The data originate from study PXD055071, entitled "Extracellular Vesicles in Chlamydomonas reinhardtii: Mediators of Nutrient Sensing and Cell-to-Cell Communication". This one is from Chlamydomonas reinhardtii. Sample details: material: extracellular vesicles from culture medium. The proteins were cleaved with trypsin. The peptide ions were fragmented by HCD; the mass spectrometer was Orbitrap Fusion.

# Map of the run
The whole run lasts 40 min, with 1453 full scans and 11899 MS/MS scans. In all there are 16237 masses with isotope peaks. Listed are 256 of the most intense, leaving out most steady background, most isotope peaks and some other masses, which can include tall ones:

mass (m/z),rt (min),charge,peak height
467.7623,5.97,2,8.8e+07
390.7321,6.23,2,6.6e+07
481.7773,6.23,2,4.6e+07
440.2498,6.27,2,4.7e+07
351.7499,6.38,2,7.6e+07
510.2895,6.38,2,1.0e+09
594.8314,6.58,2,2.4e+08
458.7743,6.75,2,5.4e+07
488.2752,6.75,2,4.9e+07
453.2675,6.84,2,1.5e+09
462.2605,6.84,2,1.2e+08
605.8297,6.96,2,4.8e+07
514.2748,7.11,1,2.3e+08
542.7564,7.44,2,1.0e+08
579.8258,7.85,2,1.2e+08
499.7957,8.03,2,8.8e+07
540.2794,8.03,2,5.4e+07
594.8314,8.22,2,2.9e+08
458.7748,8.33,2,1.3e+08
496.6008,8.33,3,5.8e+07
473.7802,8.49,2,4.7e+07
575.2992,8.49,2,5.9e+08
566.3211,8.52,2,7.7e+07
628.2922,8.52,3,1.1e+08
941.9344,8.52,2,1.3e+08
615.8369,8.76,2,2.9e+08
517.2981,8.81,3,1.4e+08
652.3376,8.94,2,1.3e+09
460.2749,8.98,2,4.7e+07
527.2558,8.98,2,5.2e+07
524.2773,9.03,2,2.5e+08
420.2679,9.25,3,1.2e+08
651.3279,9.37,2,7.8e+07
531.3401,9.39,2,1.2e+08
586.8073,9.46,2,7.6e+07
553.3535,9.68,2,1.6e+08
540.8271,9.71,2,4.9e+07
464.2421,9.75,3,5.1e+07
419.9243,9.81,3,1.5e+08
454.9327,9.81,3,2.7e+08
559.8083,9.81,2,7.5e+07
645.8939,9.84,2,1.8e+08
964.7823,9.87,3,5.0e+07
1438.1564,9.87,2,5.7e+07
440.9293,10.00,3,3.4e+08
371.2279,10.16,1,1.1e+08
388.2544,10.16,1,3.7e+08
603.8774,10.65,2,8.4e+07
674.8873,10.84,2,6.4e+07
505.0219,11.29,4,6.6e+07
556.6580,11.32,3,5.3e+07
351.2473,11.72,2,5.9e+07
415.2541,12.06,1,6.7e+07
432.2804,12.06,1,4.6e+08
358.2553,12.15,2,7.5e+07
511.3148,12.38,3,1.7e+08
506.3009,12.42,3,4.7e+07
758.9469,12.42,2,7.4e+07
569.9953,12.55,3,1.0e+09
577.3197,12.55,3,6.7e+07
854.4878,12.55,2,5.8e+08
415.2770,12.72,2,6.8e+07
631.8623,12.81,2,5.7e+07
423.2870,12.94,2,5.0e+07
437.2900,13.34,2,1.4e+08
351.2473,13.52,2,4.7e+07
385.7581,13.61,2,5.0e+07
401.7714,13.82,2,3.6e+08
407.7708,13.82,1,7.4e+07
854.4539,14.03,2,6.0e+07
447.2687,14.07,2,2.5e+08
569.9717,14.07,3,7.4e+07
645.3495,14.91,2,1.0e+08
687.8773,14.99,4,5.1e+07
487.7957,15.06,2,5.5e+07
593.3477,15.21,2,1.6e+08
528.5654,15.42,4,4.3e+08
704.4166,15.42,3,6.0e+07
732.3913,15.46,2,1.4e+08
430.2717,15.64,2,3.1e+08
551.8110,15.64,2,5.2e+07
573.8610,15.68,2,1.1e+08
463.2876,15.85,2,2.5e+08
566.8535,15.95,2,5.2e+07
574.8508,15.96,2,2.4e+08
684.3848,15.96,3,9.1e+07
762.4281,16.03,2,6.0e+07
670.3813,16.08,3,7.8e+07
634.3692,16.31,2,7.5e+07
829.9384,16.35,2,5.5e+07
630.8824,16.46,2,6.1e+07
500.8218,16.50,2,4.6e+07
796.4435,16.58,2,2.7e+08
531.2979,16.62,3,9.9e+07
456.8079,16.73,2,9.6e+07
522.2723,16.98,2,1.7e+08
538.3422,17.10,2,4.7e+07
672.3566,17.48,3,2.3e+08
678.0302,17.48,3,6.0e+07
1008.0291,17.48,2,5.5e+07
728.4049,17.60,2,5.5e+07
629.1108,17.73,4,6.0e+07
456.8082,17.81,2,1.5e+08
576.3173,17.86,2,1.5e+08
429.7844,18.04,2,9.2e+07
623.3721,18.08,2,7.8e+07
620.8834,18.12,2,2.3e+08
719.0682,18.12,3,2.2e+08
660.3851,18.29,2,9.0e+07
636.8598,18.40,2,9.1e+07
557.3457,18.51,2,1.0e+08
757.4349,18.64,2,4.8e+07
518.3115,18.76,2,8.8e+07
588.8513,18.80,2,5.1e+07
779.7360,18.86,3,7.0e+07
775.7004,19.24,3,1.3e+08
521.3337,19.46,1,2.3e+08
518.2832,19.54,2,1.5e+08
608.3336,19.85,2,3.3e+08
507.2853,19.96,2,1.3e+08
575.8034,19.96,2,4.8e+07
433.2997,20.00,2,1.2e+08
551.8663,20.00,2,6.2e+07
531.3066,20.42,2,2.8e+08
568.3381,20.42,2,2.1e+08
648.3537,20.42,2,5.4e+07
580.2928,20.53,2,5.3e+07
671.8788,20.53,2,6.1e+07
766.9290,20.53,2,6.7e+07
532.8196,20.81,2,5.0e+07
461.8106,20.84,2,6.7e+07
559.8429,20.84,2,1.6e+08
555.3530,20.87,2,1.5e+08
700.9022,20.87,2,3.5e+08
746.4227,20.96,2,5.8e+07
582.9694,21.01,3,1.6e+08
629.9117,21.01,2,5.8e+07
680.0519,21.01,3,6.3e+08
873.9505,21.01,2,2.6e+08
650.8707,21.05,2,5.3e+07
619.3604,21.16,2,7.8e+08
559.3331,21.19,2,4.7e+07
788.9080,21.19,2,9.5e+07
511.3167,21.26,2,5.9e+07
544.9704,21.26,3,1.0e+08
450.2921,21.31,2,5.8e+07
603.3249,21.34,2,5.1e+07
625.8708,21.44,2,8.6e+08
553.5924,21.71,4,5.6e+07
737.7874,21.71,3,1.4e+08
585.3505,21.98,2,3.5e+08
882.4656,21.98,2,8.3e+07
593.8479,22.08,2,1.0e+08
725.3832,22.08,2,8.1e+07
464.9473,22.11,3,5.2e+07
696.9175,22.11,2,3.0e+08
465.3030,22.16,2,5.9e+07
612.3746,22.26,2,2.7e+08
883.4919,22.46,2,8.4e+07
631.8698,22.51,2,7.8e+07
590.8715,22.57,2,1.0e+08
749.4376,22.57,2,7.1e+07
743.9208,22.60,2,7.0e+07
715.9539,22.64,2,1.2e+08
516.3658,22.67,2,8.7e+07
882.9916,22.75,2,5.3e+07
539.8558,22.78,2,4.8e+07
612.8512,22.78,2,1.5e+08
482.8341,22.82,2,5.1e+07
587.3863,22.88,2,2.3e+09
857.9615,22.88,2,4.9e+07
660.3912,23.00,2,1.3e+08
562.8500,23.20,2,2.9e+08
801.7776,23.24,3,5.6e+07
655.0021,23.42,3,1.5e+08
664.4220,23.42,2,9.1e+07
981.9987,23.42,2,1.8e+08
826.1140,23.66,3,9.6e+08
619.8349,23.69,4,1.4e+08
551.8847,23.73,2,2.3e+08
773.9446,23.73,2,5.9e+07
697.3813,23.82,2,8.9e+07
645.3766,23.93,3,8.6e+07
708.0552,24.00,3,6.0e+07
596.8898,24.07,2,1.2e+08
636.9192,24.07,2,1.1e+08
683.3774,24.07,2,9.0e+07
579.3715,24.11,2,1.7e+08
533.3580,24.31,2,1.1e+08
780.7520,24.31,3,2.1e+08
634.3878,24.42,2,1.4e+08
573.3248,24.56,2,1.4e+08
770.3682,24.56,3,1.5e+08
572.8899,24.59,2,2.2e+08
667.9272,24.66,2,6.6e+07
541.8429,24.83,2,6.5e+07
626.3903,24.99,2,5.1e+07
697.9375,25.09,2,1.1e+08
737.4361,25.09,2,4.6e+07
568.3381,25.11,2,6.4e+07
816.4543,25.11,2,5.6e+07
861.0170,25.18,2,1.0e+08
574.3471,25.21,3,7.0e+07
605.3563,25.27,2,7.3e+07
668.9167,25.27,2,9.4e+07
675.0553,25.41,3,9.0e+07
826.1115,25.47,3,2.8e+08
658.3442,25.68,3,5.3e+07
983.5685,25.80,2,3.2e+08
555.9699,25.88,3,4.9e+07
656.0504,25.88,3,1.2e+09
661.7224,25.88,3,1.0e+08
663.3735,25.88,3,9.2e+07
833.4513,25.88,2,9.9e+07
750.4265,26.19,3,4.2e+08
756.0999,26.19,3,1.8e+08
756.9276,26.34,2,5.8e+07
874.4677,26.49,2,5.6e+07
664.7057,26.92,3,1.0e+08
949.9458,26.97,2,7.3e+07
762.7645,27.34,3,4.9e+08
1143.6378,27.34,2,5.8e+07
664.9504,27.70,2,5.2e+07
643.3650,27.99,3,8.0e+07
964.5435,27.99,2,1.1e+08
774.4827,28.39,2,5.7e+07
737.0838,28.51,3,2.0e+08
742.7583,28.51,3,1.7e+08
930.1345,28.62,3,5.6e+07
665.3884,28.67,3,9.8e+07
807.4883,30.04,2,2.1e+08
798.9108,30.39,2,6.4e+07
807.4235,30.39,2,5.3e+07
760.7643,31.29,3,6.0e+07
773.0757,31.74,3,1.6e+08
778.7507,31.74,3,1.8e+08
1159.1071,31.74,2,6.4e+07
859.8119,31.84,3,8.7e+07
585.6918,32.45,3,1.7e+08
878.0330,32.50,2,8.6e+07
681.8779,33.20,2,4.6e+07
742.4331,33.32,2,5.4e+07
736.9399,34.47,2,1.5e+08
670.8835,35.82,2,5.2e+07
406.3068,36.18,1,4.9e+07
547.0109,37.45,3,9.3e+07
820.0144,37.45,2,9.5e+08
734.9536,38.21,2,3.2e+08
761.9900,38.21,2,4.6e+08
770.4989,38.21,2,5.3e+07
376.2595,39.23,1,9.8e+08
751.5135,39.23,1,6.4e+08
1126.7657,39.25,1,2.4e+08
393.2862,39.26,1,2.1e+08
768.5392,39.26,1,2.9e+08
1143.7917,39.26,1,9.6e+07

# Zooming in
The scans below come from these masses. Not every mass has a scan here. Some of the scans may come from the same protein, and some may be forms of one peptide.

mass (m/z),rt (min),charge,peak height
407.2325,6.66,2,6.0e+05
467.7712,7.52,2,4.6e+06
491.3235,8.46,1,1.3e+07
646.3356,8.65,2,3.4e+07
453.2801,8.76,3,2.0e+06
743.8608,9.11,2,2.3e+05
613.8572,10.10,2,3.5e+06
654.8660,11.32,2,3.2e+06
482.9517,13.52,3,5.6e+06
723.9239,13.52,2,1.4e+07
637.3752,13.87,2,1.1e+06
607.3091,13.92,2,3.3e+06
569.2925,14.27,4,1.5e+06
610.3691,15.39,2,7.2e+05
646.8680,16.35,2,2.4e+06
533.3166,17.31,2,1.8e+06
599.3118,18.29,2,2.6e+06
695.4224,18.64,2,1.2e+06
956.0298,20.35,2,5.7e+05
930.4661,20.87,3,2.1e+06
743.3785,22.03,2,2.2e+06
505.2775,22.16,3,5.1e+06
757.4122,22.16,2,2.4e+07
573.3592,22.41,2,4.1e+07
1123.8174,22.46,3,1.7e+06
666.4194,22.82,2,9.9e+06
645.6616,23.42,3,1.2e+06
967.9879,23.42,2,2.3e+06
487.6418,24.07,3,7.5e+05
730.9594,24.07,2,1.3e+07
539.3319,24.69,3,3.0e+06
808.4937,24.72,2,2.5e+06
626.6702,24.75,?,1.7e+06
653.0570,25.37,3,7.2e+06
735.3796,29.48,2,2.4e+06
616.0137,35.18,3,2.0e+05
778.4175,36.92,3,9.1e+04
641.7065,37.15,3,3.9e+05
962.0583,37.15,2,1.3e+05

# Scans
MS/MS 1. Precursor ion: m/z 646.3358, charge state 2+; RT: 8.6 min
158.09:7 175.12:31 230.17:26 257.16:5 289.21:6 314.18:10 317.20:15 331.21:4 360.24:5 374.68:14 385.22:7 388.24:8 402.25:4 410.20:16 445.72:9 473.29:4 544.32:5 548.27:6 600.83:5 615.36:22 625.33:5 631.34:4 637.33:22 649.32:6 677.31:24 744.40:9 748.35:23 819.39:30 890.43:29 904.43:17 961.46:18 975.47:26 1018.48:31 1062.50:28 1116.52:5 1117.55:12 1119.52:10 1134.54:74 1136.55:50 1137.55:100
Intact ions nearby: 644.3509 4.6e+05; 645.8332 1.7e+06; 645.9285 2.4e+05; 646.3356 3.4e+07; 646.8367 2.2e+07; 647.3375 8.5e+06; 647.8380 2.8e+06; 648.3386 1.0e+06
Fragment matches: 158.09 = y1-NH3 | 175.12 = y1 | 230.17 = whole tag | 257.16 = y2-NH3 | 289.21 = a1 | 314.18 = y3-NH3 | 317.20 = b1 | 331.21 = y3 | 360.24 = a2 | 385.22 = y4-NH3 | 388.24 = b2 | 402.25 = y4 | 473.29 = y5 | 544.32 = y6 | 548.27 = b3 | 615.36 = y7 | 637.33 = precursor-H2O++ | 649.32 = a4 | 677.31 = b4 | 744.40 = y8 | 748.35 = b5 | 819.39 = b6 | 890.43 = b7 | 904.43 = y9 | 961.46 = b8 | 975.47 = y10 | 1018.48 = b9 | 1117.55 = b10
Leading candidate: (tmt)-SAC(cam)EAAAAGVR - 99%
Protein: BRO1 domain-containing protein (CHLRE_01g004350v5, A0A2K3E4X9)

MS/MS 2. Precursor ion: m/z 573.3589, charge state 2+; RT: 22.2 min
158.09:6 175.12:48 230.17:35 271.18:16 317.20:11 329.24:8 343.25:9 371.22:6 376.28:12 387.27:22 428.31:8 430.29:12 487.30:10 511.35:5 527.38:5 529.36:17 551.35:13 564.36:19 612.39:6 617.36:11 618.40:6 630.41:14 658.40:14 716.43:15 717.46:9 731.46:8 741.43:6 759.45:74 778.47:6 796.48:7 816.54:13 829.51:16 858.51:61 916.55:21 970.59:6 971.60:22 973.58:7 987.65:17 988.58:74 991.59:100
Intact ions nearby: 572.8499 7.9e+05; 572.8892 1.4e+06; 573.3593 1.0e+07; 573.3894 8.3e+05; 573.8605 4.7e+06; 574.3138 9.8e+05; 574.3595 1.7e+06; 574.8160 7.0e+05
Fragment matches: 158.09 = y1-NH3 | 175.12 = y1 | 230.17 = whole tag | 271.18 = y2-NH3 | 317.20 = b1 | 387.27 = y3 | 430.29 = b2 | 511.35 = b3-H2O | 529.36 = b3 | 564.36 = precursor-H2O++ | 612.39 = b4-H2O | 617.36 = y5 | 630.41 = b4 | 716.43 = y6 | 731.46 = a5 | 741.43 = b5-H2O | 759.45 = b5 | 829.51 = y7 | 858.51 = b6 | 971.60 = b7
Leading candidate: (tmt)-SLVTEVIR - 99%
Protein: Large ribosomal subunit protein bL17c (CHLRE_02g108850v5, A8I3M4)

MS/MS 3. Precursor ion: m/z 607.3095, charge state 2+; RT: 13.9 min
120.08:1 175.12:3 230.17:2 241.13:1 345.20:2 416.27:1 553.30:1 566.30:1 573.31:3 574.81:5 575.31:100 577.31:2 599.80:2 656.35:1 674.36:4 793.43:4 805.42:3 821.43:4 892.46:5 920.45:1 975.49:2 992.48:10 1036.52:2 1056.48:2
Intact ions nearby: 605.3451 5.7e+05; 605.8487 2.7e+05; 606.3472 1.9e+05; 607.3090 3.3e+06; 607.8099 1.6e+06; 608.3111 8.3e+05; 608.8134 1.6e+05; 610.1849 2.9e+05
Fragment matches: 120.08 = F immonium | 175.12 = y1 | 230.17 = whole tag | 345.20 = b1 | 416.27 = a2 | 573.31 = b3 | 575.31 = precursor-CH4SO++ | 577.31 = y5-CH4SO | 656.35 = b4-H2O | 674.36 = b4 | 793.43 = a5 | 805.42 = y7-CH4SO | 821.43 = b5 | 892.46 = b6
Leading candidate: (tmt)-DVETFAM(ox)R - 99%
Protein: Serine hydroxymethyltransferase (shmt, Q8W4V3)

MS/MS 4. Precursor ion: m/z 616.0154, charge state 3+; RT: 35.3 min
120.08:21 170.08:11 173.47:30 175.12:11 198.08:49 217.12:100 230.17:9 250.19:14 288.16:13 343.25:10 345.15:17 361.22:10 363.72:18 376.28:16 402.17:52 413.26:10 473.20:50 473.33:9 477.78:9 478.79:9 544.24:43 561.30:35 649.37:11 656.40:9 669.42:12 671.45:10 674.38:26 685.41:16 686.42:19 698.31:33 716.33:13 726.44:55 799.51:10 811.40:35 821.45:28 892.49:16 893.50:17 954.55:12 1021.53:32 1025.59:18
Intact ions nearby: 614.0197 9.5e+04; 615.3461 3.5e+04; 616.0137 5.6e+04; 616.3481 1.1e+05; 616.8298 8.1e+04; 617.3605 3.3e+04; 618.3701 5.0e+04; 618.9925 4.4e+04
Fragment matches: 120.08 = F immonium | 175.12 = y1 | 230.17 = whole tag | 343.25 = b1 | 361.22 = y3 | 561.30 = y5 | 669.42 = b4 | 674.38 = y6 | 726.44 = b5 | 821.45 = y7 | 892.49 = y8 | 893.50 = y8 isotope | 954.55 = b7 | 1021.53 = y9 | 1025.59 = b8
Leading candidate: (tmt)-LPTQGVEAFLAESVR - 99%
Protein: Aldehyde dehydrogenase domain-containing protein (CHLRE_12g501050v5, A0A2K3D385)

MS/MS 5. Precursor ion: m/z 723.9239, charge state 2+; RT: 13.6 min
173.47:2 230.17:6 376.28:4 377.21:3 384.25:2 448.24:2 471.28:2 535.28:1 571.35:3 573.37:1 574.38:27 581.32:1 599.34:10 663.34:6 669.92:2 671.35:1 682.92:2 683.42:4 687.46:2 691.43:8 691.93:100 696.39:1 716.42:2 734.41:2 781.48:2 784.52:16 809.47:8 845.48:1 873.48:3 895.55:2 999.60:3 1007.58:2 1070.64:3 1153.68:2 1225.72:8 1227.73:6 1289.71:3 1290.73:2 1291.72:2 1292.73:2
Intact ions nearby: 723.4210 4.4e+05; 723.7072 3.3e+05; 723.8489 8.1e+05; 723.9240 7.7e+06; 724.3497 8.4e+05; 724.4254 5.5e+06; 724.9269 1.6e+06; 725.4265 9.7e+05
Fragment matches: 230.17 = whole tag | 376.28 = y1 | 377.21 = b1 | 384.25 = y5-NH3++ | 448.24 = b2 | 471.28 = b3-CH4SO | 535.28 = b3 | 574.38 = y3 | 599.34 = b4-CH4SO | 663.34 = b4 | 687.46 = y4 | 691.93 = precursor-CH4SO++ | 696.39 = b5-CH4SO | 784.52 = y5 | 809.47 = b6-CH4SO | 845.48 = a6 | 873.48 = b6 | 895.55 = y6-NH3 | 999.60 = y7 | 1007.58 = b8-CH4SO | 1070.64 = y8
Leading candidate: (tmt)-M(ox)ASQPIPTK(tmt) - 99%
Protein: GTP-binding protein YPTC1 (YPTC1, Q39571)

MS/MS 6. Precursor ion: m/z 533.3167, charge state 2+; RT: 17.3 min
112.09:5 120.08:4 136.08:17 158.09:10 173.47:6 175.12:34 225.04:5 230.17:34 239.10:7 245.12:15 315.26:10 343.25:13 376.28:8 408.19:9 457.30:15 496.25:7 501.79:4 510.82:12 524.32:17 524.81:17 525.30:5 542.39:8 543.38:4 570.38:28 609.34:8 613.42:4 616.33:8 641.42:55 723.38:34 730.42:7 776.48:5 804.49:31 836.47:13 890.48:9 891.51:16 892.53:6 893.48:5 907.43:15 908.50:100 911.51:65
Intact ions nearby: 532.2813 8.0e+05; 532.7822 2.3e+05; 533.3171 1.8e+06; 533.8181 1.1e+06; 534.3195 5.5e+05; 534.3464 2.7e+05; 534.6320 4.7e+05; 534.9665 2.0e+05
Fragment matches: 112.09 = R-NH3 immonium | 136.08 = Y immonium | 158.09 = y1-NH3 | 175.12 = y1 | 230.17 = whole tag | 245.12 = y2-NH3 | 315.26 = a1 | 343.25 = b1 | 408.19 = y3-NH3 | 457.30 = b2 | 496.25 = y4 | 524.32 = precursor-H2O++ | 542.39 = a3 | 570.38 = b3 | 609.34 = y5 | 613.42 = a4 | 641.42 = b4 | 723.38 = y6 | 804.49 = b5 | 891.51 = b6
Leading candidate: (tmt)-INLAYSR - 99%
Protein: Uncharacterized protein (CHLRE_06g275650v5, A8HVA6)

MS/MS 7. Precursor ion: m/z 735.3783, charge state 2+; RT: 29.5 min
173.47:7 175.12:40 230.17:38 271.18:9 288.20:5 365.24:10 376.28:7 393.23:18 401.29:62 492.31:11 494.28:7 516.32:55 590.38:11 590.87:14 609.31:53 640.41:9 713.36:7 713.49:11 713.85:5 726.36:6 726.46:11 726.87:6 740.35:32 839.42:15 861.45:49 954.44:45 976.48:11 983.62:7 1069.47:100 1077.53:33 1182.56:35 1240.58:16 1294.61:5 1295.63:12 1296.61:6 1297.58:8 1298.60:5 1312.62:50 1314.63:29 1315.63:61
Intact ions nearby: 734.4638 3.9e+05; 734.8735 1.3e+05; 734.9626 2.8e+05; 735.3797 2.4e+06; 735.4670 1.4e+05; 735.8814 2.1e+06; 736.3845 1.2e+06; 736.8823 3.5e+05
Fragment matches: 175.12 = y1 | 230.17 = whole tag | 271.18 = y2-NH3 | 288.20 = y2 | 365.24 = a1 | 393.23 = b1 | 401.29 = y3 | 494.28 = b2 | 516.32 = y4 | 609.31 = b3 | 726.87 = precursor-NH3++ | 740.35 = b4 | 839.42 = b5 | 861.45 = y7 | 954.44 = b6 | 976.48 = y8 | 1069.47 = b7 | 1077.53 = y9 | 1182.56 = b8
Leading candidate: (tmt)-YTDMVDDLIR - 99%
Protein: BRO1 domain-containing protein (CHLRE_01g004350v5, A0A2K3E4X9)

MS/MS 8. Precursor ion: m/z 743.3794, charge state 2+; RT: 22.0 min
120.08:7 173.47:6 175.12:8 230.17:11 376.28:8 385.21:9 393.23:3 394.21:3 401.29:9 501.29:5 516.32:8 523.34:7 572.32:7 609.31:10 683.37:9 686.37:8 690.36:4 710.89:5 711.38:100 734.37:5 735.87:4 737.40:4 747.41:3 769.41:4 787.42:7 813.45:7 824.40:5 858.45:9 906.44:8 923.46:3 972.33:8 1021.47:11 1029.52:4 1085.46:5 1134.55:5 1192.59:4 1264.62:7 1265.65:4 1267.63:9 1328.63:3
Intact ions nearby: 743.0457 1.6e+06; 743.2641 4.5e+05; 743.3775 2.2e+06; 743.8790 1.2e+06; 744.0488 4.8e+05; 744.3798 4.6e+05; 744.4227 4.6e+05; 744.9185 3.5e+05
Relative to scan 7, this peptide measures about 16.00 Da heavier. Recurring here: scan 7's b1, b3, y1, y3 and y4. Moved by the same mass: scan 7's b7 to 1085.46.
Fragment matches: 175.12 = y1 | 230.17 = whole tag | 393.23 = b1 | 401.29 = y3 | 516.32 = y4 | 609.31 = b3 | 711.38 = precursor-CH4SO++ | 734.37 = precursor-H2O++ | 813.45 = y7-CH4SO | 906.44 = b6-CH4SO | 1021.47 = b7-CH4SO | 1029.52 = y9-CH4SO | 1085.46 = b7 | 1134.55 = b8-CH4SO
Leading candidate: (tmt)-YTDM(ox)VDDLIR - 90%
Protein: BRO1 domain-containing protein (CHLRE_01g004350v5, A0A2K3E4X9)

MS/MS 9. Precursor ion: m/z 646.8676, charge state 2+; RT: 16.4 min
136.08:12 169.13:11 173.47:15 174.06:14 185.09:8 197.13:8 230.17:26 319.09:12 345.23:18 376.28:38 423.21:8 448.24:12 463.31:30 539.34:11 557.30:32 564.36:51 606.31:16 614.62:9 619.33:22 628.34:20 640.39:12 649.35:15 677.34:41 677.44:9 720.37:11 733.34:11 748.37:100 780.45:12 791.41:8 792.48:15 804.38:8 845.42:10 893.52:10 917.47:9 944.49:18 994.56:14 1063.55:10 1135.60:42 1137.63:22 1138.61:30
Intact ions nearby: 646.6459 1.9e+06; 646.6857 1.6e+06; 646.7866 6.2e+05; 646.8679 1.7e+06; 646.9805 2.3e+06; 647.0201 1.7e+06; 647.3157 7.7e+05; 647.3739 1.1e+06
Fragment matches: 230.17 = whole tag | 345.23 = y4++ | 376.28 = y1 | 733.34 = b5 | 804.38 = b6 | 917.47 = b7
Leading candidate: (tmt)-GGMEEALK(tmt) - 90%
Protein: BRO1 domain-containing protein (CHLRE_01g004350v5, A0A2K3E4X9)

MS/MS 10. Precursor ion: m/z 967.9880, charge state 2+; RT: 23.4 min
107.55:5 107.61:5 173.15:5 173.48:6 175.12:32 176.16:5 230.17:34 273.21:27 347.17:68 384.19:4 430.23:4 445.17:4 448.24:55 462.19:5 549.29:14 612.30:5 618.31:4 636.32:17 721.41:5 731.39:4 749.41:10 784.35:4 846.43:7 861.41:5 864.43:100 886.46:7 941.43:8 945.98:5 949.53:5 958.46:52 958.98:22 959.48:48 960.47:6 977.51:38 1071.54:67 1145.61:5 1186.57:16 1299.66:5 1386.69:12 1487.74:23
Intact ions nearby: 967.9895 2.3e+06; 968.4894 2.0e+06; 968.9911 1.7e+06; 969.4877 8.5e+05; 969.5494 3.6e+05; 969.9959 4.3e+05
Fragment matches: 175.12 = y1 | 230.17 = whole tag | 347.17 = y3 | 384.19 = internal PASQ | 445.17 = y4-NH3 | 448.24 = b1 | 462.19 = y4 | 549.29 = b2 | 612.30 = internal PASQLD | 618.31 = b3-H2O | 636.32 = b3 | 721.41 = a4 | 731.39 = b4-H2O | 749.41 = b4 | 846.43 = b5-H2O | 861.41 = y8 | 864.43 = b5 | 941.43 = y9-NH3 | 958.46 = y9 | 958.98 = precursor-H2O++ | 959.48 = precursor-NH3++ | 977.51 = b6 | 1071.54 = y10 | 1145.61 = b8 | 1186.57 = y11 | 1299.66 = y12 | 1386.69 = y13 | 1487.74 = y14
Leading candidate: (tmt)-W(diox)TSIDIPASQLDGDR - 90%
Protein: Pherophorin domain-containing protein (CHLRE_02g094450v5, A0A2K3E1H8)

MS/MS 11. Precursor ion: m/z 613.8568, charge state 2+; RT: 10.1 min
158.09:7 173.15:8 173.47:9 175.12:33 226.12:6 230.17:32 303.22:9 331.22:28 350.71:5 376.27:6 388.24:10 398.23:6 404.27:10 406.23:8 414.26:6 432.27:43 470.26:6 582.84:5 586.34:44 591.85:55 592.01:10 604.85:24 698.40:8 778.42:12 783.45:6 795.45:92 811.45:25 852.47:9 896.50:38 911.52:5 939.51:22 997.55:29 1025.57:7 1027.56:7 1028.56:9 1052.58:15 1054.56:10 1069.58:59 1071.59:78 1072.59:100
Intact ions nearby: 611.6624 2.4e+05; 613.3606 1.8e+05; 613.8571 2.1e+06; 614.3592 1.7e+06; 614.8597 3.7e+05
Fragment matches: 158.09 = y1-NH3 | 175.12 = y1 | 226.12 = internal PQ | 230.17 = whole tag | 303.22 = a1 | 331.22 = b1 | 398.23 = y7++ | 404.27 = a2 | 414.26 = b2-H2O | 432.27 = b2 | 586.34 = b4 | 604.85 = precursor-H2O++ | 698.40 = y6 | 778.42 = y7-NH3 | 783.45 = a6 | 795.45 = y7 | 811.45 = b6 | 896.50 = y8 | 939.51 = b7
Leading candidate: (tmt)-TTPGPQQLR - 99%
Protein: Uncharacterized protein (CHLRE_09g396438v5, A0A2K3DEL6)

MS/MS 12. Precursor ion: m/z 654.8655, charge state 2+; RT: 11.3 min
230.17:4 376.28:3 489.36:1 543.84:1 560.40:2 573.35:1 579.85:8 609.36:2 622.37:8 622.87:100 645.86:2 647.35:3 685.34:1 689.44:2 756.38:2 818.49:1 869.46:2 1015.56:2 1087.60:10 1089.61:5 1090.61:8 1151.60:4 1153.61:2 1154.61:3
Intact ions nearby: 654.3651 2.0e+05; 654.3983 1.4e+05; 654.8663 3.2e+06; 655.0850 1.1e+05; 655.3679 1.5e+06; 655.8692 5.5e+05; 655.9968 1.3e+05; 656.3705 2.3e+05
Fragment matches: 230.17 = whole tag | 376.28 = y1 | 489.36 = y2 | 560.40 = y3 | 622.87 = precursor-CH4SO++ | 645.86 = precursor-H2O++ | 685.34 = b5-CH4SO | 689.44 = y4 | 756.38 = b6-CH4SO | 818.49 = y5 | 869.46 = b7-CH4SO
Leading candidate: (tmt)-GGM(ox)EEALK(tmt) - 90%
Protein: BRO1 domain-containing protein (CHLRE_01g004350v5, A0A2K3E4X9)

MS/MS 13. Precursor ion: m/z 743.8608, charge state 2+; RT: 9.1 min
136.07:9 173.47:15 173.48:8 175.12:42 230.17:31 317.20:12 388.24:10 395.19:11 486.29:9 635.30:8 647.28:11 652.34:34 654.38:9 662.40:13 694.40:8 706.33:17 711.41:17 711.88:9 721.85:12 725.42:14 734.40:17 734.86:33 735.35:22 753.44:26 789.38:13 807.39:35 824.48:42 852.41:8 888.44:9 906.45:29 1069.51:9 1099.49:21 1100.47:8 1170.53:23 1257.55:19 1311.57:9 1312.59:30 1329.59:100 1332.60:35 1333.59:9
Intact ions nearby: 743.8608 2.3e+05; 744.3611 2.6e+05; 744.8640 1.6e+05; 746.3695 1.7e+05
Fragment matches: 136.07 = Y immonium | 175.12 = y1 | 230.17 = whole tag | 317.20 = b1 | 388.24 = b2 | 635.30 = b4 | 706.33 = b5 | 734.86 = precursor-H2O++ | 735.35 = precursor-NH3++ | 789.38 = b6-H2O | 807.39 = b6 | 852.41 = y7 | 888.44 = b7-H2O | 906.45 = b7 | 1069.51 = b8 | 1099.49 = y9 | 1170.53 = y10 | 1312.59 = b10
Leading candidate: (tmt)-SASC(cam)ATVYQDR - 99%
Protein: ACB domain-containing protein (CHLRE_02g074650v5, A0A2K3E021)

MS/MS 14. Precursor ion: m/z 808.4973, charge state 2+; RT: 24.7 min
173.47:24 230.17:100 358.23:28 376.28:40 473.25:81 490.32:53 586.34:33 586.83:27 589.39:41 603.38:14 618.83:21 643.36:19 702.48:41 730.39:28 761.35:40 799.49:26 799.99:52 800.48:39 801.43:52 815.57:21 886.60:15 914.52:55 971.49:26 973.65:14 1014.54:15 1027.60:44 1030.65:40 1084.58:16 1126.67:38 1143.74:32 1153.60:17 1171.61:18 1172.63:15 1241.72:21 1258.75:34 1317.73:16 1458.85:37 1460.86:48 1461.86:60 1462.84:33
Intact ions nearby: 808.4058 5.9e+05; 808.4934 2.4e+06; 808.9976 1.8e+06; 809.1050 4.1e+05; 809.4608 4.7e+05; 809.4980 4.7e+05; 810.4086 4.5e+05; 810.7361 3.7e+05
Fragment matches: 230.17 = whole tag | 358.23 = b1 | 376.28 = y1 | 473.25 = b2 | 490.32 = y2 | 586.34 = b3 | 589.39 = y3 | 643.36 = b4 | 702.48 = y4 | 730.39 = b5 | 799.49 = precursor-H2O++ | 799.99 = precursor-NH3++ | 801.43 = b6 | 815.57 = y5 | 886.60 = y6 | 914.52 = b7 | 1027.60 = b8 | 1030.65 = y8 | 1126.67 = b9 | 1143.74 = y9 | 1258.75 = y10
Leading candidate: (tmt)-QDLGSAILVNK(tmt) - 99%
Protein: Peptidase C1A papain C-terminal domain-containing protein (CHLRE_01g010832v5, A0A2K3E5G0)

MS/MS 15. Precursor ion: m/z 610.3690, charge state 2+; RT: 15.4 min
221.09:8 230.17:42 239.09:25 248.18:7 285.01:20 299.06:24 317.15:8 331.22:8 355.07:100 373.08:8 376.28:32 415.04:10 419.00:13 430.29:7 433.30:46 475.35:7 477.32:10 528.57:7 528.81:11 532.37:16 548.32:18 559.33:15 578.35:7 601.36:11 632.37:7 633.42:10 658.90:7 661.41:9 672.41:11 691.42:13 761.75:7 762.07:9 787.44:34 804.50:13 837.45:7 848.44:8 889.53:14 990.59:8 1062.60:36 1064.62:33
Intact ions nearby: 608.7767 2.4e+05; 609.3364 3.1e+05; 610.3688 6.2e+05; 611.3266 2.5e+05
Fragment matches: 230.17 = whole tag | 331.22 = b1 | 376.28 = y1 | 430.29 = b2 | 433.30 = y2 | 548.32 = y3 | 559.33 = b3 | 601.36 = precursor-H2O++ | 661.41 = y4 | 672.41 = b4 | 787.44 = b5 | 889.53 = y6
Leading candidate: (tmt)-TVELDGK(tmt) - 99%
Protein: GTP-binding protein YPTC1 (YPTC1, Q39571)

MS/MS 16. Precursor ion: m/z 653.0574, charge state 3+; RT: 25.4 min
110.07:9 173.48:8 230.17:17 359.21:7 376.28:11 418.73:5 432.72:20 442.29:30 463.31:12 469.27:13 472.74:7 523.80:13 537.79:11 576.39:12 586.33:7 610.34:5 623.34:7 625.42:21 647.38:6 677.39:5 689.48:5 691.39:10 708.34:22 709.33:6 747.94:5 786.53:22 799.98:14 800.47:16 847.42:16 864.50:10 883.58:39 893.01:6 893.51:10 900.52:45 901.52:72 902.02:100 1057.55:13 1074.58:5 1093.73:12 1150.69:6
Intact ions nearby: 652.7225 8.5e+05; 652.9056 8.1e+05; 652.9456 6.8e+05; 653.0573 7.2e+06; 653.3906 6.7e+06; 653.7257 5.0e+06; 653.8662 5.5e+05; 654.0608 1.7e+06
Fragment matches: 230.17 = whole tag | 359.21 = b1 | 376.28 = y1 | 432.72 = b5++ | 442.29 = y6++ | 463.31 = y2 | 472.74 = b6-NH3++ | 537.79 = b7++ | 576.39 = y3 | 586.33 = b8++ | 625.42 = y9++ | 647.38 = precursor-NH3+++ | 689.48 = y4 | 691.39 = b10++ | 708.34 = b4 | 747.94 = b11++ | 786.53 = y5 | 799.98 = y12++ | 847.42 = b5-NH3 | 883.58 = y6 | 1057.55 = b7-NH3 | 1074.58 = b7 | 1093.73 = y8
Leading candidate: (tmt)-EYADRPLPPILSK(tmt) - 99%
Protein: Uncharacterized protein (CHLRE_09g396438v5, A0A2K3DEL6)

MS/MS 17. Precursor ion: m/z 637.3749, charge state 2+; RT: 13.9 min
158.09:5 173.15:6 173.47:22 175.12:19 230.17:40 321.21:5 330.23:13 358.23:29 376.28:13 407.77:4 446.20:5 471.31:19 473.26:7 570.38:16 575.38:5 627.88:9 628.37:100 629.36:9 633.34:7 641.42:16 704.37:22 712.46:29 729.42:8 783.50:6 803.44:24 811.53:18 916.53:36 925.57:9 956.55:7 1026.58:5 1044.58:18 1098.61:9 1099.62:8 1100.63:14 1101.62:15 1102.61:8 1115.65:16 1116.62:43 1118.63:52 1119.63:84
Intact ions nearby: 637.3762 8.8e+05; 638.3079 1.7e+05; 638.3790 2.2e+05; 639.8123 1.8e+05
Fragment matches: 158.09 = y1-NH3 | 175.12 = y1 | 230.17 = whole tag | 330.23 = a1 | 358.23 = b1 | 446.20 = y4-NH3 | 471.31 = b2 | 570.38 = b3 | 628.37 = precursor-H2O++ | 633.34 = y6 | 641.42 = b4 | 704.37 = y7 | 712.46 = b5 | 803.44 = y8 | 811.53 = b6 | 916.53 = y9 | 925.57 = b7 | 1099.62 = b9
Leading candidate: (tmt)-QLVAAVNSSR - 99%
Protein: Uncharacterized protein (CHLRE_09g396438v5, A0A2K3DEL6)

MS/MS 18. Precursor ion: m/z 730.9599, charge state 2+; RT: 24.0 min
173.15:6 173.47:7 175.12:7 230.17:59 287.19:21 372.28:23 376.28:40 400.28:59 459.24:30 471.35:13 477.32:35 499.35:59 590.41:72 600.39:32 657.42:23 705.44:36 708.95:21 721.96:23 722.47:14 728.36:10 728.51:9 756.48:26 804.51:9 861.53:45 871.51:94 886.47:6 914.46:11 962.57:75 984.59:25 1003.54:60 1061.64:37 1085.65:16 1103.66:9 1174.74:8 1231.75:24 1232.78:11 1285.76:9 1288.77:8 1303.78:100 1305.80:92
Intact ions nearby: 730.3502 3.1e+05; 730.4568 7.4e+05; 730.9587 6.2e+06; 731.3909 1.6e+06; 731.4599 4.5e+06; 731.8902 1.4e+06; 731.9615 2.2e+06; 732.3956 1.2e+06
Fragment matches: 230.17 = whole tag | 287.19 = b1 | 372.28 = a2 | 376.28 = y1 | 400.28 = b2 | 471.35 = a3 | 477.32 = y2 | 499.35 = b3 | 590.41 = y3 | 600.39 = b4 | 657.42 = b5 | 705.44 = y4 | 721.96 = precursor-H2O++ | 756.48 = b6 | 804.51 = y5 | 861.53 = y6 | 871.51 = b7 | 962.57 = y7 | 984.59 = b8 | 1061.64 = y8 | 1085.65 = b9
Leading candidate: (tmt)-GLVTGVDITK(tmt) - 99%
Protein: Peptidase C1A papain C-terminal domain-containing protein (CHLRE_01g010832v5, A0A2K3E5G0)

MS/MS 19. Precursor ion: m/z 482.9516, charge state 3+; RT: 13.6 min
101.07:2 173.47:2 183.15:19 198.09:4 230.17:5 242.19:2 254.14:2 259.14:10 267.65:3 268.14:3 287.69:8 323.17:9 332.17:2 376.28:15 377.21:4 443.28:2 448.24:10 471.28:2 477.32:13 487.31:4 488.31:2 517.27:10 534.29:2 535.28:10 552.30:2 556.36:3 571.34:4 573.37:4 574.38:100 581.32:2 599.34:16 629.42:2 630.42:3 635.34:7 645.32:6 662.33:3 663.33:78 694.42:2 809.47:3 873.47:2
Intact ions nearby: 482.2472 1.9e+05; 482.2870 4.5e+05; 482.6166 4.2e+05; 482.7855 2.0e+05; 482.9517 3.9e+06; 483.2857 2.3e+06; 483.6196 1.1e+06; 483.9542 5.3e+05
The same neutral mass as scan 5, at another charge and at about the same time. Recurring here: scan 5's b1, b2, b3, b4, b6, y1 and y3.
Fragment matches: 101.07 = Q immonium | 230.17 = whole tag | 287.69 = y3++ | 376.28 = y1 | 377.21 = b1 | 448.24 = b2 | 471.28 = b3-CH4SO | 477.32 = y2 | 517.27 = b3-H2O | 535.28 = b3 | 556.36 = y3-H2O | 574.38 = y3 | 599.34 = b4-CH4SO | 635.34 = a4 | 645.32 = b4-H2O | 663.33 = b4 | 809.47 = b6-CH4SO | 873.47 = b6
Leading candidate: (tmt)-M(ox)ASQPIPTK(tmt) - 99%
Protein: GTP-binding protein YPTC1 (YPTC1, Q39571)

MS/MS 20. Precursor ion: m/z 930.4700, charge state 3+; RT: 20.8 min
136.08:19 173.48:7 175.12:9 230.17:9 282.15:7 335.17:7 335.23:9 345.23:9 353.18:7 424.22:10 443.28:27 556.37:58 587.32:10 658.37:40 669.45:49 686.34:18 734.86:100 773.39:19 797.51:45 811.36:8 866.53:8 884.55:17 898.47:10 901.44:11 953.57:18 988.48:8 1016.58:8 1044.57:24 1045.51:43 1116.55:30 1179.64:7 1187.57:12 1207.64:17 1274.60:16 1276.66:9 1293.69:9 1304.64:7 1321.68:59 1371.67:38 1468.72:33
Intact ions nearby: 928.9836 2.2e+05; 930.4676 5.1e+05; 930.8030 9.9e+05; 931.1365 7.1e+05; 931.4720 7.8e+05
Fragment matches: 136.08 = Y immonium | 175.12 = y1 | 230.17 = whole tag | 282.15 = internal PPS | 345.23 = y3 | 353.18 = internal PPSA | 424.22 = internal PPSAA | 443.28 = b2 | 556.37 = b3 | 587.32 = y6 | 658.37 = y7 | 669.45 = b4 | 686.34 = y15++ | 734.86 = y16++ | 773.39 = y8 | 797.51 = b5 | 866.53 = b6-H2O | 884.55 = b6 | 901.44 = y9 | 988.48 = y10 | 1016.58 = a7 | 1044.57 = b7 | 1045.51 = y11 | 1116.55 = y12 | 1179.64 = a8 | 1187.57 = y13 | 1207.64 = b8 | 1274.60 = y14 | 1304.64 = b9-NH3 | 1321.68 = b9 | 1371.67 = y15 | 1468.72 = y16
Leading candidate: (tmt)-NVILQSC(cam)YNPPSAAGSQN(deam)AGANAVR - 99%
Protein: FAS1 domain-containing protein (CHLRE_09g393450v5, A0A2K3DDB9)

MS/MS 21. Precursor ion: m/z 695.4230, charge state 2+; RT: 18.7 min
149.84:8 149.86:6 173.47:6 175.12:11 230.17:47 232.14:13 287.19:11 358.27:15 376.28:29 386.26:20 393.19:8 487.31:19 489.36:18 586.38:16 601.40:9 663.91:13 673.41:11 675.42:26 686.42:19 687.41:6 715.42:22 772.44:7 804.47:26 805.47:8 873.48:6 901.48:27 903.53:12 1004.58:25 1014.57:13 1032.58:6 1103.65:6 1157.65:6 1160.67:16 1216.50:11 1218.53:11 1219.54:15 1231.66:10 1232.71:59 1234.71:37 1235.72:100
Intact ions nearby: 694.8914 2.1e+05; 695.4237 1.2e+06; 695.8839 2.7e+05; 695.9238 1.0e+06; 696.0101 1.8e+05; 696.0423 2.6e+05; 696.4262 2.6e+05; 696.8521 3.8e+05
Fragment matches: 230.17 = whole tag | 287.19 = b1 | 358.27 = a2 | 376.28 = y1 | 386.26 = b2 | 487.31 = b3 | 489.36 = y2 | 586.38 = b4 | 675.42 = y4 | 686.42 = precursor-H2O++ | 715.42 = b5 | 772.44 = b6 | 804.47 = y5 | 873.48 = a7 | 901.48 = b7 | 903.53 = y6 | 1004.58 = y7 | 1014.57 = b8 | 1103.65 = y8
Leading candidate: (tmt)-GVTVEGELK(tmt) - 99%
Protein: Uncharacterized protein (CHLRE_12g530900v5, A8IVZ2)

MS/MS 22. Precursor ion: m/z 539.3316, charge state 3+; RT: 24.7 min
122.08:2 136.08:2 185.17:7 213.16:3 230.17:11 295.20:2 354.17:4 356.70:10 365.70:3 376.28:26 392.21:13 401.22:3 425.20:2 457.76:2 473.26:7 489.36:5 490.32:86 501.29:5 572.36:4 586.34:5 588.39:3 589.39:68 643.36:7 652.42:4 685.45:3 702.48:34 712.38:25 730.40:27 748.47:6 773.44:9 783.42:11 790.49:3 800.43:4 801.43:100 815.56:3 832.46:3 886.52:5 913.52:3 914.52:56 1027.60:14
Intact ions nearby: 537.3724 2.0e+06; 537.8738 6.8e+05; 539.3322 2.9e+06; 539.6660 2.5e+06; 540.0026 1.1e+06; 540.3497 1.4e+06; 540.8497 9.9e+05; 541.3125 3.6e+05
Same neutral mass as scan 14, in a different charge state and at about the same time. Recurring here: that scan's b6, b7, b8, y1, y2, y3, y4 and y5.
Fragment matches: 185.17 = internal LV-CO | 213.16 = internal LV | 230.17 = whole tag | 295.20 = y3++ | 376.28 = y1 | 473.26 = b2 | 490.32 = y2 | 586.34 = b3 | 589.39 = y3 | 643.36 = b4 | 685.45 = y4-NH3 | 702.48 = y4 | 712.38 = b5-H2O | 730.40 = b5 | 773.44 = a6 | 783.42 = b6-H2O | 801.43 = b6 | 815.56 = y5 | 886.52 = a7 | 914.52 = b7 | 1027.60 = b8
Leading candidate: (tmt)-QDLGSAILVNK(tmt) - 99%
Protein: Peptidase C1A papain C-terminal domain-containing protein (CHLRE_01g010832v5, A0A2K3E5G0)

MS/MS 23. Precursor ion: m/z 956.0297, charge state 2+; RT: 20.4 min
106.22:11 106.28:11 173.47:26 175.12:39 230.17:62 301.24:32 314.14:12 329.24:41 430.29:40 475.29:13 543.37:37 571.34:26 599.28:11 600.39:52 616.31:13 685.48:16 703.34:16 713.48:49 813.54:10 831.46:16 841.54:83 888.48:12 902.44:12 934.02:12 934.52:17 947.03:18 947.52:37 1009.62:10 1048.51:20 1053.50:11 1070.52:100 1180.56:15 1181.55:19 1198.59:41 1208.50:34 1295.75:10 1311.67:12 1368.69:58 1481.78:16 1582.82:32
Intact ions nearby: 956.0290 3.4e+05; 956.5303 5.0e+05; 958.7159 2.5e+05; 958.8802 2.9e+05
Fragment matches: 175.12 = y1 | 230.17 = whole tag | 301.24 = a1 | 329.24 = b1 | 430.29 = b2 | 543.37 = b3 | 599.28 = y6-NH3 | 600.39 = b4 | 616.31 = y6 | 685.48 = a5 | 703.34 = y7 | 713.48 = b5 | 813.54 = a6 | 841.54 = b6 | 902.44 = y9 | 947.03 = precursor-H2O++ | 947.52 = precursor-NH3++ | 1009.62 = b8 | 1053.50 = y11-NH3 | 1070.52 = y11 | 1181.55 = y12-NH3 | 1198.59 = y12 | 1295.75 = b11 | 1311.67 = y13 | 1368.69 = y14 | 1481.78 = y15 | 1582.82 = y16
Leading candidate: (tmt)-VTLGIQPAAQSPTGADR - 99%
Protein: glucan endo-1,3-beta-D-glucosidase (CHLRE_12g513400v5, A0A2K3D3L3)

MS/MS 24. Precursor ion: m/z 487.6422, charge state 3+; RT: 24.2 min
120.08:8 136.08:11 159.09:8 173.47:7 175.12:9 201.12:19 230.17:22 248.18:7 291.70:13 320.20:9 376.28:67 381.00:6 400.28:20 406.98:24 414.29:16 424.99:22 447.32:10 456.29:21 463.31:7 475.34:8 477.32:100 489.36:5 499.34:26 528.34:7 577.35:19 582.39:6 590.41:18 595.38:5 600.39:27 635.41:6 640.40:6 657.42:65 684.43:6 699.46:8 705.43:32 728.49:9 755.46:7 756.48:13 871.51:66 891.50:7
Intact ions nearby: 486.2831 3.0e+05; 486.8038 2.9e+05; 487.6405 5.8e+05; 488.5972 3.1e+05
Same neutral mass as scan 18, at another charge and at about the same time. Shared peaks include scan 18's b4, b5, b6, b7, y1, y2, y3 and y4.
Fragment matches: 201.12 = internal VT | 230.17 = whole tag | 376.28 = y1 | 400.28 = b2 | 477.32 = y2 | 499.34 = b3 | 582.39 = b4-H2O | 590.41 = y3 | 600.39 = b4 | 657.42 = b5 | 705.43 = y4 | 756.48 = b6 | 871.51 = b7
Leading candidate: (tmt)-GLVTGVDITK(tmt) - 99%
Protein: Peptidase C1A papain C-terminal domain-containing protein (CHLRE_01g010832v5, A0A2K3E5G0)

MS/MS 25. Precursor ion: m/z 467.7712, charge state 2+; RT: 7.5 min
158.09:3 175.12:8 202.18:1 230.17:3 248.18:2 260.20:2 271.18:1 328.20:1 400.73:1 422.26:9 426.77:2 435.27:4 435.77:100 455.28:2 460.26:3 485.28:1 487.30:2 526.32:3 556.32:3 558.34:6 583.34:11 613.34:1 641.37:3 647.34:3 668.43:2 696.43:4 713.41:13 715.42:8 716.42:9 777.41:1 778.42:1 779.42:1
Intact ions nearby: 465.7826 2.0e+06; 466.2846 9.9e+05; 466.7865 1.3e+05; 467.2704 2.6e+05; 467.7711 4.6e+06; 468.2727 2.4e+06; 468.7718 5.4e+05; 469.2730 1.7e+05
Fragment matches: 158.09 = y1-NH3 | 175.12 = y1 | 230.17 = whole tag | 271.18 = y2-NH3 | 328.20 = y3-NH3 | 435.77 = precursor-CH4SO++ | 455.28 = b3-CH4SO | 487.30 = y5 | 526.32 = b4-CH4SO | 558.34 = y6 | 583.34 = b5-CH4SO | 647.34 = b5 | 696.43 = b6-CH4SO
Leading candidate: (tmt)-M(ox)AAAGLR - 90%
Protein: BRO1 domain-containing protein (CHLRE_01g004350v5, A0A2K3E4X9)

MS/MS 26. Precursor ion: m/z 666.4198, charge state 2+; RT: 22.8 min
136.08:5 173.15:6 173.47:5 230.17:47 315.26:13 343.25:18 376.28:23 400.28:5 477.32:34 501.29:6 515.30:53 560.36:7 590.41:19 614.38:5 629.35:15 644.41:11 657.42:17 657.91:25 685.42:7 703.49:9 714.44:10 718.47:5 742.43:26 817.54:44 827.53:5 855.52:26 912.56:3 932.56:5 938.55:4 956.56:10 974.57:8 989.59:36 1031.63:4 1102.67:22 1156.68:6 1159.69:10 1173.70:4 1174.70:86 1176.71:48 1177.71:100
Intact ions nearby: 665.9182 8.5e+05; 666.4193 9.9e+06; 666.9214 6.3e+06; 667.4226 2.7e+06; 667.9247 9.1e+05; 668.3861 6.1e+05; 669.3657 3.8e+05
Fragment matches: 230.17 = whole tag | 376.28 = y1 | 501.29 = b3 | 614.38 = b4 | 657.42 = precursor-H2O++ | 657.91 = precursor-NH3++ | 685.42 = b5 | 718.47 = y5 | 938.55 = b8-H2O | 956.56 = b8 | 1031.63 = y8
Leading candidate: (tmt)-AAEIAASLK(tmt) - 90%
Protein: Terpene cyclase/mutase family member (CHLRE_01g011100v5, A0A2K3E5J2)

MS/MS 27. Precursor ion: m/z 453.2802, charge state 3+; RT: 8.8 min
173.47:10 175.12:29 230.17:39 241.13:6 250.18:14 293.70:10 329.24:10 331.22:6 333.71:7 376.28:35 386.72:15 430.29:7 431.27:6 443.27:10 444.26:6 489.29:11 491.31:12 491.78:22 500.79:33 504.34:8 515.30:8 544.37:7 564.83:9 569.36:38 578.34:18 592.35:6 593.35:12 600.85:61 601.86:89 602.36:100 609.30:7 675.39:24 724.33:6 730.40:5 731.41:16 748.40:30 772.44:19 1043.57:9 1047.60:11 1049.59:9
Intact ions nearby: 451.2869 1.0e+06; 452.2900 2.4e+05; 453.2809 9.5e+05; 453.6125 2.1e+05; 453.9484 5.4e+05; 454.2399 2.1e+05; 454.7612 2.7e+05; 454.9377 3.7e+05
Fragment matches: 230.17 = whole tag | 293.70 = b3++ | 329.24 = b1 | 333.71 = b4-NH3++ | 376.28 = y1 | 386.72 = y5++ | 430.29 = b2 | 491.31 = y2 | 491.78 = b7++ | 515.30 = y7++ | 569.36 = b3-NH3 | 578.34 = y3 | 675.39 = y4 | 772.44 = y5
Leading candidate: (tmt)-VTRPPSDK(tmt) - 99%
Protein: Uncharacterized protein (CHLRE_09g396438v5, A0A2K3DEL6)

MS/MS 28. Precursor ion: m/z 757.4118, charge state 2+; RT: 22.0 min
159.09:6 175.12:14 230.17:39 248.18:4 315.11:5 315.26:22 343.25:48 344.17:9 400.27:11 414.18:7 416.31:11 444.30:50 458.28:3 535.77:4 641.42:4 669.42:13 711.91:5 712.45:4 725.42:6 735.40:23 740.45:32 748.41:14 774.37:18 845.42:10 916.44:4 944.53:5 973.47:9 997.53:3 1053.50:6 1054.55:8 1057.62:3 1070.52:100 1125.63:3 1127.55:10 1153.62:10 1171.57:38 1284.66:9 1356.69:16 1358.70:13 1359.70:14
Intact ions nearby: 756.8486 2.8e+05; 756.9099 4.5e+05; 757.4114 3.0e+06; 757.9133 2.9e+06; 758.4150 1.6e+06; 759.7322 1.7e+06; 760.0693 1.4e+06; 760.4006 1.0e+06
Fragment matches: 159.09 = W immonium | 175.12 = y1 | 230.17 = whole tag | 315.11 = internal PC(cam)G | 315.26 = a1 | 343.25 = b1 | 344.17 = y2-NH3 | 414.18 = internal PC(cam)GV | 416.31 = a2 | 444.30 = b2 | 535.77 = y10++ | 641.42 = a5 | 669.42 = b5 | 740.45 = b6 | 748.41 = precursor-H2O++ | 774.37 = y6 | 845.42 = y7 | 916.44 = y8 | 973.47 = y9 | 997.53 = b8 | 1053.50 = y10-NH3 | 1054.55 = b9 | 1070.52 = y10 | 1125.63 = a10 | 1153.62 = b10 | 1171.57 = y11
Leading candidate: (tmt)-LTPGAAPC(cam)GVWR - 99%
Protein: Pherophorin domain-containing protein (CHLRE_02g094450v5, A0A2K3E1H8)

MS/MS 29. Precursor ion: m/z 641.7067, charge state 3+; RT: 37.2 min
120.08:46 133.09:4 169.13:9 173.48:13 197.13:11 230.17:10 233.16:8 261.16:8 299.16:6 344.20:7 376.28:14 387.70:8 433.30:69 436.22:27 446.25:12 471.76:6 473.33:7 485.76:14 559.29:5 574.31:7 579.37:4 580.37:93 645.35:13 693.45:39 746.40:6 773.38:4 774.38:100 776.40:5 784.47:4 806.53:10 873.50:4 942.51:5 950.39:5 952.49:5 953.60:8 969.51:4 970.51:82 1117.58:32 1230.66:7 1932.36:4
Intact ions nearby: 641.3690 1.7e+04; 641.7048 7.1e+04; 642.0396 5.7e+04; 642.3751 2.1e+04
Fragment matches: 120.08 = F immonium | 169.13 = internal PV-CO | 197.13 = internal PV | 230.17 = whole tag | 233.16 = internal FL-CO | 261.16 = internal FL | 344.20 = internal PVF | 376.28 = y1 | 433.30 = y2 | 446.25 = b2 | 574.31 = b4 | 580.37 = y3 | 645.35 = b5 | 693.45 = y4 | 774.38 = b6 | 806.53 = y5 | 942.51 = a8 | 952.49 = b8-H2O | 953.60 = y6 | 970.51 = b8 | 1117.58 = b9 | 1230.66 = b10
Leading candidate: (tmt)-TN(deam)GAAEPVFLLFGK(tmt) - 98%
Protein: NAD-dependent epimerase/dehydratase (EZY22, A2PZD2)

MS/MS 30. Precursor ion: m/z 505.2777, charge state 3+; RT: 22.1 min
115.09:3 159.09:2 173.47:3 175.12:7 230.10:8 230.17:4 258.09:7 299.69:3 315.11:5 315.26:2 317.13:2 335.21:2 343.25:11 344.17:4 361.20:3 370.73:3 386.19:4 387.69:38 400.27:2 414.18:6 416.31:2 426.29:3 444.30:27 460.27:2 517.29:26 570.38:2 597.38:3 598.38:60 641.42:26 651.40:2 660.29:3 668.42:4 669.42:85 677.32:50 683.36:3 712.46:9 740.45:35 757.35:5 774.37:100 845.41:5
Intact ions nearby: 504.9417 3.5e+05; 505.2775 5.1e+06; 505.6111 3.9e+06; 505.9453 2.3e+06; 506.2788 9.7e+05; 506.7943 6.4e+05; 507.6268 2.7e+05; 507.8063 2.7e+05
Same neutral mass as scan 28, at another charge and at about the same time. Recurring here: scan 28's b1, b2, b5, b6, y1, y6 and y7.
Fragment matches: 159.09 = W immonium | 175.12 = y1 | 230.10 = internal PC(cam)-CO | 230.17 = whole tag | 258.09 = internal PC(cam) | 315.11 = internal PC(cam)G | 315.26 = a1 | 317.13 = internal C(cam)GV | 343.25 = b1 | 344.17 = y2-NH3 | 361.20 = y2 | 387.69 = y6++ | 414.18 = internal PC(cam)GV | 416.31 = a2 | 426.29 = b2-H2O | 444.30 = b2 | 460.27 = y3 | 517.29 = y4 | 570.38 = a4 | 598.38 = b4 | 641.42 = a5 | 651.40 = b5-H2O | 660.29 = y5-NH3 | 669.42 = b5 | 677.32 = y5 | 712.46 = a6 | 740.45 = b6 | 757.35 = y6-NH3 | 774.37 = y6 | 845.41 = y7
Leading candidate: (tmt)-LTPGAAPC(cam)GVWR - 99%
Protein: Pherophorin domain-containing protein (CHLRE_02g094450v5, A0A2K3E1H8)

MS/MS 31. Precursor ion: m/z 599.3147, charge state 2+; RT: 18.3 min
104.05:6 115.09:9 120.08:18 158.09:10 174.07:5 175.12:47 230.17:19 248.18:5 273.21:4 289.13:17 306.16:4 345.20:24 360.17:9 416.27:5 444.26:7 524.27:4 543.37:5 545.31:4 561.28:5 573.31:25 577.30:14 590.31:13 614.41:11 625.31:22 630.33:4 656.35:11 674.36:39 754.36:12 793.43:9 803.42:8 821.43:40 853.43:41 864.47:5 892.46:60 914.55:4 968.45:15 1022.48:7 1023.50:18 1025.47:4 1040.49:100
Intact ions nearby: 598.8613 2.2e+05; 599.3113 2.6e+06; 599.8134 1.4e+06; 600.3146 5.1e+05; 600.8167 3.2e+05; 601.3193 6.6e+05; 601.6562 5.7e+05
Compared with scan 3, this peptide measures about 15.99 Da lighter. Recurring here: scan 3's b1, b3, b4, b5, b6 and y1.
Fragment matches: 104.05 = M immonium | 120.08 = F immonium | 158.09 = y1-NH3 | 175.12 = y1 | 230.17 = whole tag | 289.13 = y2-NH3 | 306.16 = y2 | 345.20 = b1 | 360.17 = y3-NH3 | 416.27 = a2 | 444.26 = b2 | 524.27 = y4 | 545.31 = a3 | 573.31 = b3 | 590.31 = precursor-H2O++ | 625.31 = y5 | 656.35 = b4-H2O | 674.36 = b4 | 754.36 = y6 | 793.43 = a5 | 803.42 = b5-H2O | 821.43 = b5 | 853.43 = y7 | 864.47 = a6 | 892.46 = b6 | 1023.50 = b7
Leading candidate: (tmt)-DVETFAMR - 90%
Protein: Serine hydroxymethyltransferase (shmt, Q8W4V3)

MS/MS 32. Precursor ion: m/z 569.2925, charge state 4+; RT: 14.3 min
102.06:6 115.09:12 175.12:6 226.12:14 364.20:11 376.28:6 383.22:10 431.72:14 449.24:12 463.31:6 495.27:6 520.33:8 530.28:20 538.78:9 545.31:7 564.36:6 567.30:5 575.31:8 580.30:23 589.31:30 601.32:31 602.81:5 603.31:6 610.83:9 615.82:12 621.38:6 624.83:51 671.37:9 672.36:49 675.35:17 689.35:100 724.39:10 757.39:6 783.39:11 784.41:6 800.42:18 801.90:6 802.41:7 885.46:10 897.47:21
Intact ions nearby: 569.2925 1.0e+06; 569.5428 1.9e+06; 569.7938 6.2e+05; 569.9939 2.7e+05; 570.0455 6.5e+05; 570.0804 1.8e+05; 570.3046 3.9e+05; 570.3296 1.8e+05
Fragment matches: 102.06 = E immonium | 175.12 = y1 | 226.12 = internal PQ | 364.20 = b4++ | 383.22 = y3 | 449.24 = y8++ | 495.27 = b6++ | 530.28 = y4 | 538.78 = b7++ | 580.30 = b8-H2O++ | 589.31 = b8++ | 601.32 = y5 | 615.82 = b9-H2O++ | 624.83 = b9++ | 672.36 = y6 | 689.35 = b10++ | 783.39 = y7-NH3 | 800.42 = y7 | 801.90 = b12++ | 897.47 = y8
Leading candidate: (tmt)-ERPDVYSTAEPQAAFHAR - 99%
Protein: Uncharacterized protein (CHLRE_06g275650v5, A8HVA6)

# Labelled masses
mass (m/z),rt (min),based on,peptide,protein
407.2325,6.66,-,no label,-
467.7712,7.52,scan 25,(tmt)-M(ox)AAAGLR,BRO1 domain-containing protein (A0A2K3E4X9)
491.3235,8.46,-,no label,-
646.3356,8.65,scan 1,(tmt)-SAC(cam)EAAAAGVR,BRO1 domain-containing protein (A0A2K3E4X9)
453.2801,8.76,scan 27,(tmt)-VTRPPSDK(tmt),Uncharacterized protein (A0A2K3DEL6)
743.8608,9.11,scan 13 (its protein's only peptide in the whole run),(tmt)-SASC(cam)ATVYQDR,ACB domain-containing protein (A0A2K3E021) (rests on one peptide)
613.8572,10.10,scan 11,(tmt)-TTPGPQQLR,Uncharacterized protein (A0A2K3DEL6)
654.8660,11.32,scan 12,(tmt)-GGM(ox)EEALK(tmt),BRO1 domain-containing protein (A0A2K3E4X9)
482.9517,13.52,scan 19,(tmt)-M(ox)ASQPIPTK(tmt),YPTC1
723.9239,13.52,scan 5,(tmt)-M(ox)ASQPIPTK(tmt),YPTC1
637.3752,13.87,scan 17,(tmt)-QLVAAVNSSR,Uncharacterized protein (A0A2K3DEL6)
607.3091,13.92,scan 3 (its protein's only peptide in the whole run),(tmt)-DVETFAM(ox)R,shmt (rests on one peptide)
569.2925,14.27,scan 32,(tmt)-ERPDVYSTAEPQAAFHAR,Uncharacterized protein (A8HVA6)
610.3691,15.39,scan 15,(tmt)-TVELDGK(tmt),YPTC1
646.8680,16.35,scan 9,(tmt)-GGMEEALK(tmt),BRO1 domain-containing protein (A0A2K3E4X9)
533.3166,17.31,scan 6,(tmt)-INLAYSR,Uncharacterized protein (A8HVA6)
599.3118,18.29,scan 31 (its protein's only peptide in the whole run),(tmt)-DVETFAMR,shmt (rests on one peptide)
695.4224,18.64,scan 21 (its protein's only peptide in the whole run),(tmt)-GVTVEGELK(tmt),Uncharacterized protein (A8IVZ2) (rests on one peptide)
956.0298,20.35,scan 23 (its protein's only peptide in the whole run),(tmt)-VTLGIQPAAQSPTGADR,"glucan endo-1,3-beta-D-glucosidase (A0A2K3D3L3) (rests on one peptide)"
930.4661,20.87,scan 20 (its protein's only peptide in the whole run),(tmt)-NVILQSC(cam)YNPPSAAGSQN(deam)AGANAVR,FAS1 domain-containing protein (A0A2K3DDB9) (rests on one peptide)
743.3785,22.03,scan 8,(tmt)-YTDM(ox)VDDLIR,BRO1 domain-containing protein (A0A2K3E4X9)
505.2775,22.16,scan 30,(tmt)-LTPGAAPC(cam)GVWR,Pherophorin domain-containing protein (A0A2K3E1H8)
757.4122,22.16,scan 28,(tmt)-LTPGAAPC(cam)GVWR,Pherophorin domain-containing protein (A0A2K3E1H8)
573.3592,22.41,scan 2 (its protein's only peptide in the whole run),(tmt)-SLVTEVIR,Large ribosomal subunit protein bL17c (A8I3M4) (rests on one peptide)
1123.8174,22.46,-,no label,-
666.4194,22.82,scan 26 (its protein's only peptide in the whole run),(tmt)-AAEIAASLK(tmt),Terpene cyclase/mutase family member (A0A2K3E5J2) (rests on one peptide)
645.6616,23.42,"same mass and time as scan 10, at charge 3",(tmt)-W(diox)TSIDIPASQLDGDR,Pherophorin domain-containing protein (A0A2K3E1H8)
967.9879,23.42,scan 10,(tmt)-W(diox)TSIDIPASQLDGDR,Pherophorin domain-containing protein (A0A2K3E1H8)
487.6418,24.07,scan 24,(tmt)-GLVTGVDITK(tmt),Peptidase C1A papain C-terminal domain-containing protein (A0A2K3E5G0)
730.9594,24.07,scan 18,(tmt)-GLVTGVDITK(tmt),Peptidase C1A papain C-terminal domain-containing protein (A0A2K3E5G0)
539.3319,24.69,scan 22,(tmt)-QDLGSAILVNK(tmt),Peptidase C1A papain C-terminal domain-containing protein (A0A2K3E5G0)
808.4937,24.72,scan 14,(tmt)-QDLGSAILVNK(tmt),Peptidase C1A papain C-terminal domain-containing protein (A0A2K3E5G0)
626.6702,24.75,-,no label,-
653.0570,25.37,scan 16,(tmt)-EYADRPLPPILSK(tmt),Uncharacterized protein (A0A2K3DEL6)
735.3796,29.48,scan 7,(tmt)-YTDMVDDLIR,BRO1 domain-containing protein (A0A2K3E4X9)
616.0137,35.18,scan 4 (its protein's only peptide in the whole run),(tmt)-LPTQGVEAFLAESVR,Aldehyde dehydrogenase domain-containing protein (A0A2K3D385) (rests on one peptide)
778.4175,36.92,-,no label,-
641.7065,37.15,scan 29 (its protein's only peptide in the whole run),(tmt)-TN(deam)GAAEPVFLLFGK(tmt),EZY22 (rests on one peptide)
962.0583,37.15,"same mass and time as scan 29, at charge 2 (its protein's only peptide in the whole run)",(tmt)-TN(deam)GAAEPVFLLFGK(tmt),EZY22 (rests on one peptide)

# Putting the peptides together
- Scans 1, 7, 8, 9, 12 and 25: 4 peptides of BRO1 domain-containing protein (CHLRE_01g004350v5, A0A2K3E4X9). These scans cover residues 375-384, 577-584, 654-664 and 732-738 of its 893 residues.
- Scans 5, 15 and 19: 2 peptides of GTP-binding protein YPTC1 (YPTC1, Q39571). These scans cover residues 49-55 and 173-181 of its 203 residues.
- Scans 6 and 32: 2 peptides of Uncharacterized protein (CHLRE_06g275650v5, A8HVA6). These scans cover residues 366-372 and 418-435 of its 488 residues.
- Scans 10, 28 and 30: 2 peptides of Pherophorin domain-containing protein (CHLRE_02g094450v5, A0A2K3E1H8). These scans cover residues 169-183 and 614-625 of its 819 residues.
- Scans 11, 16, 17 and 27: 4 peptides of Uncharacterized protein (CHLRE_09g396438v5, A0A2K3DEL6). These scans cover residues 839-846, 945-957, 1413-1421 and 1737-1746 of its 1939 residues.
- Scans 14, 18, 22 and 24: 2 peptides of Peptidase C1A papain C-terminal domain-containing protein (CHLRE_01g010832v5, A0A2K3E5G0). These scans cover residues 110-120 and 514-523 of its 620 residues.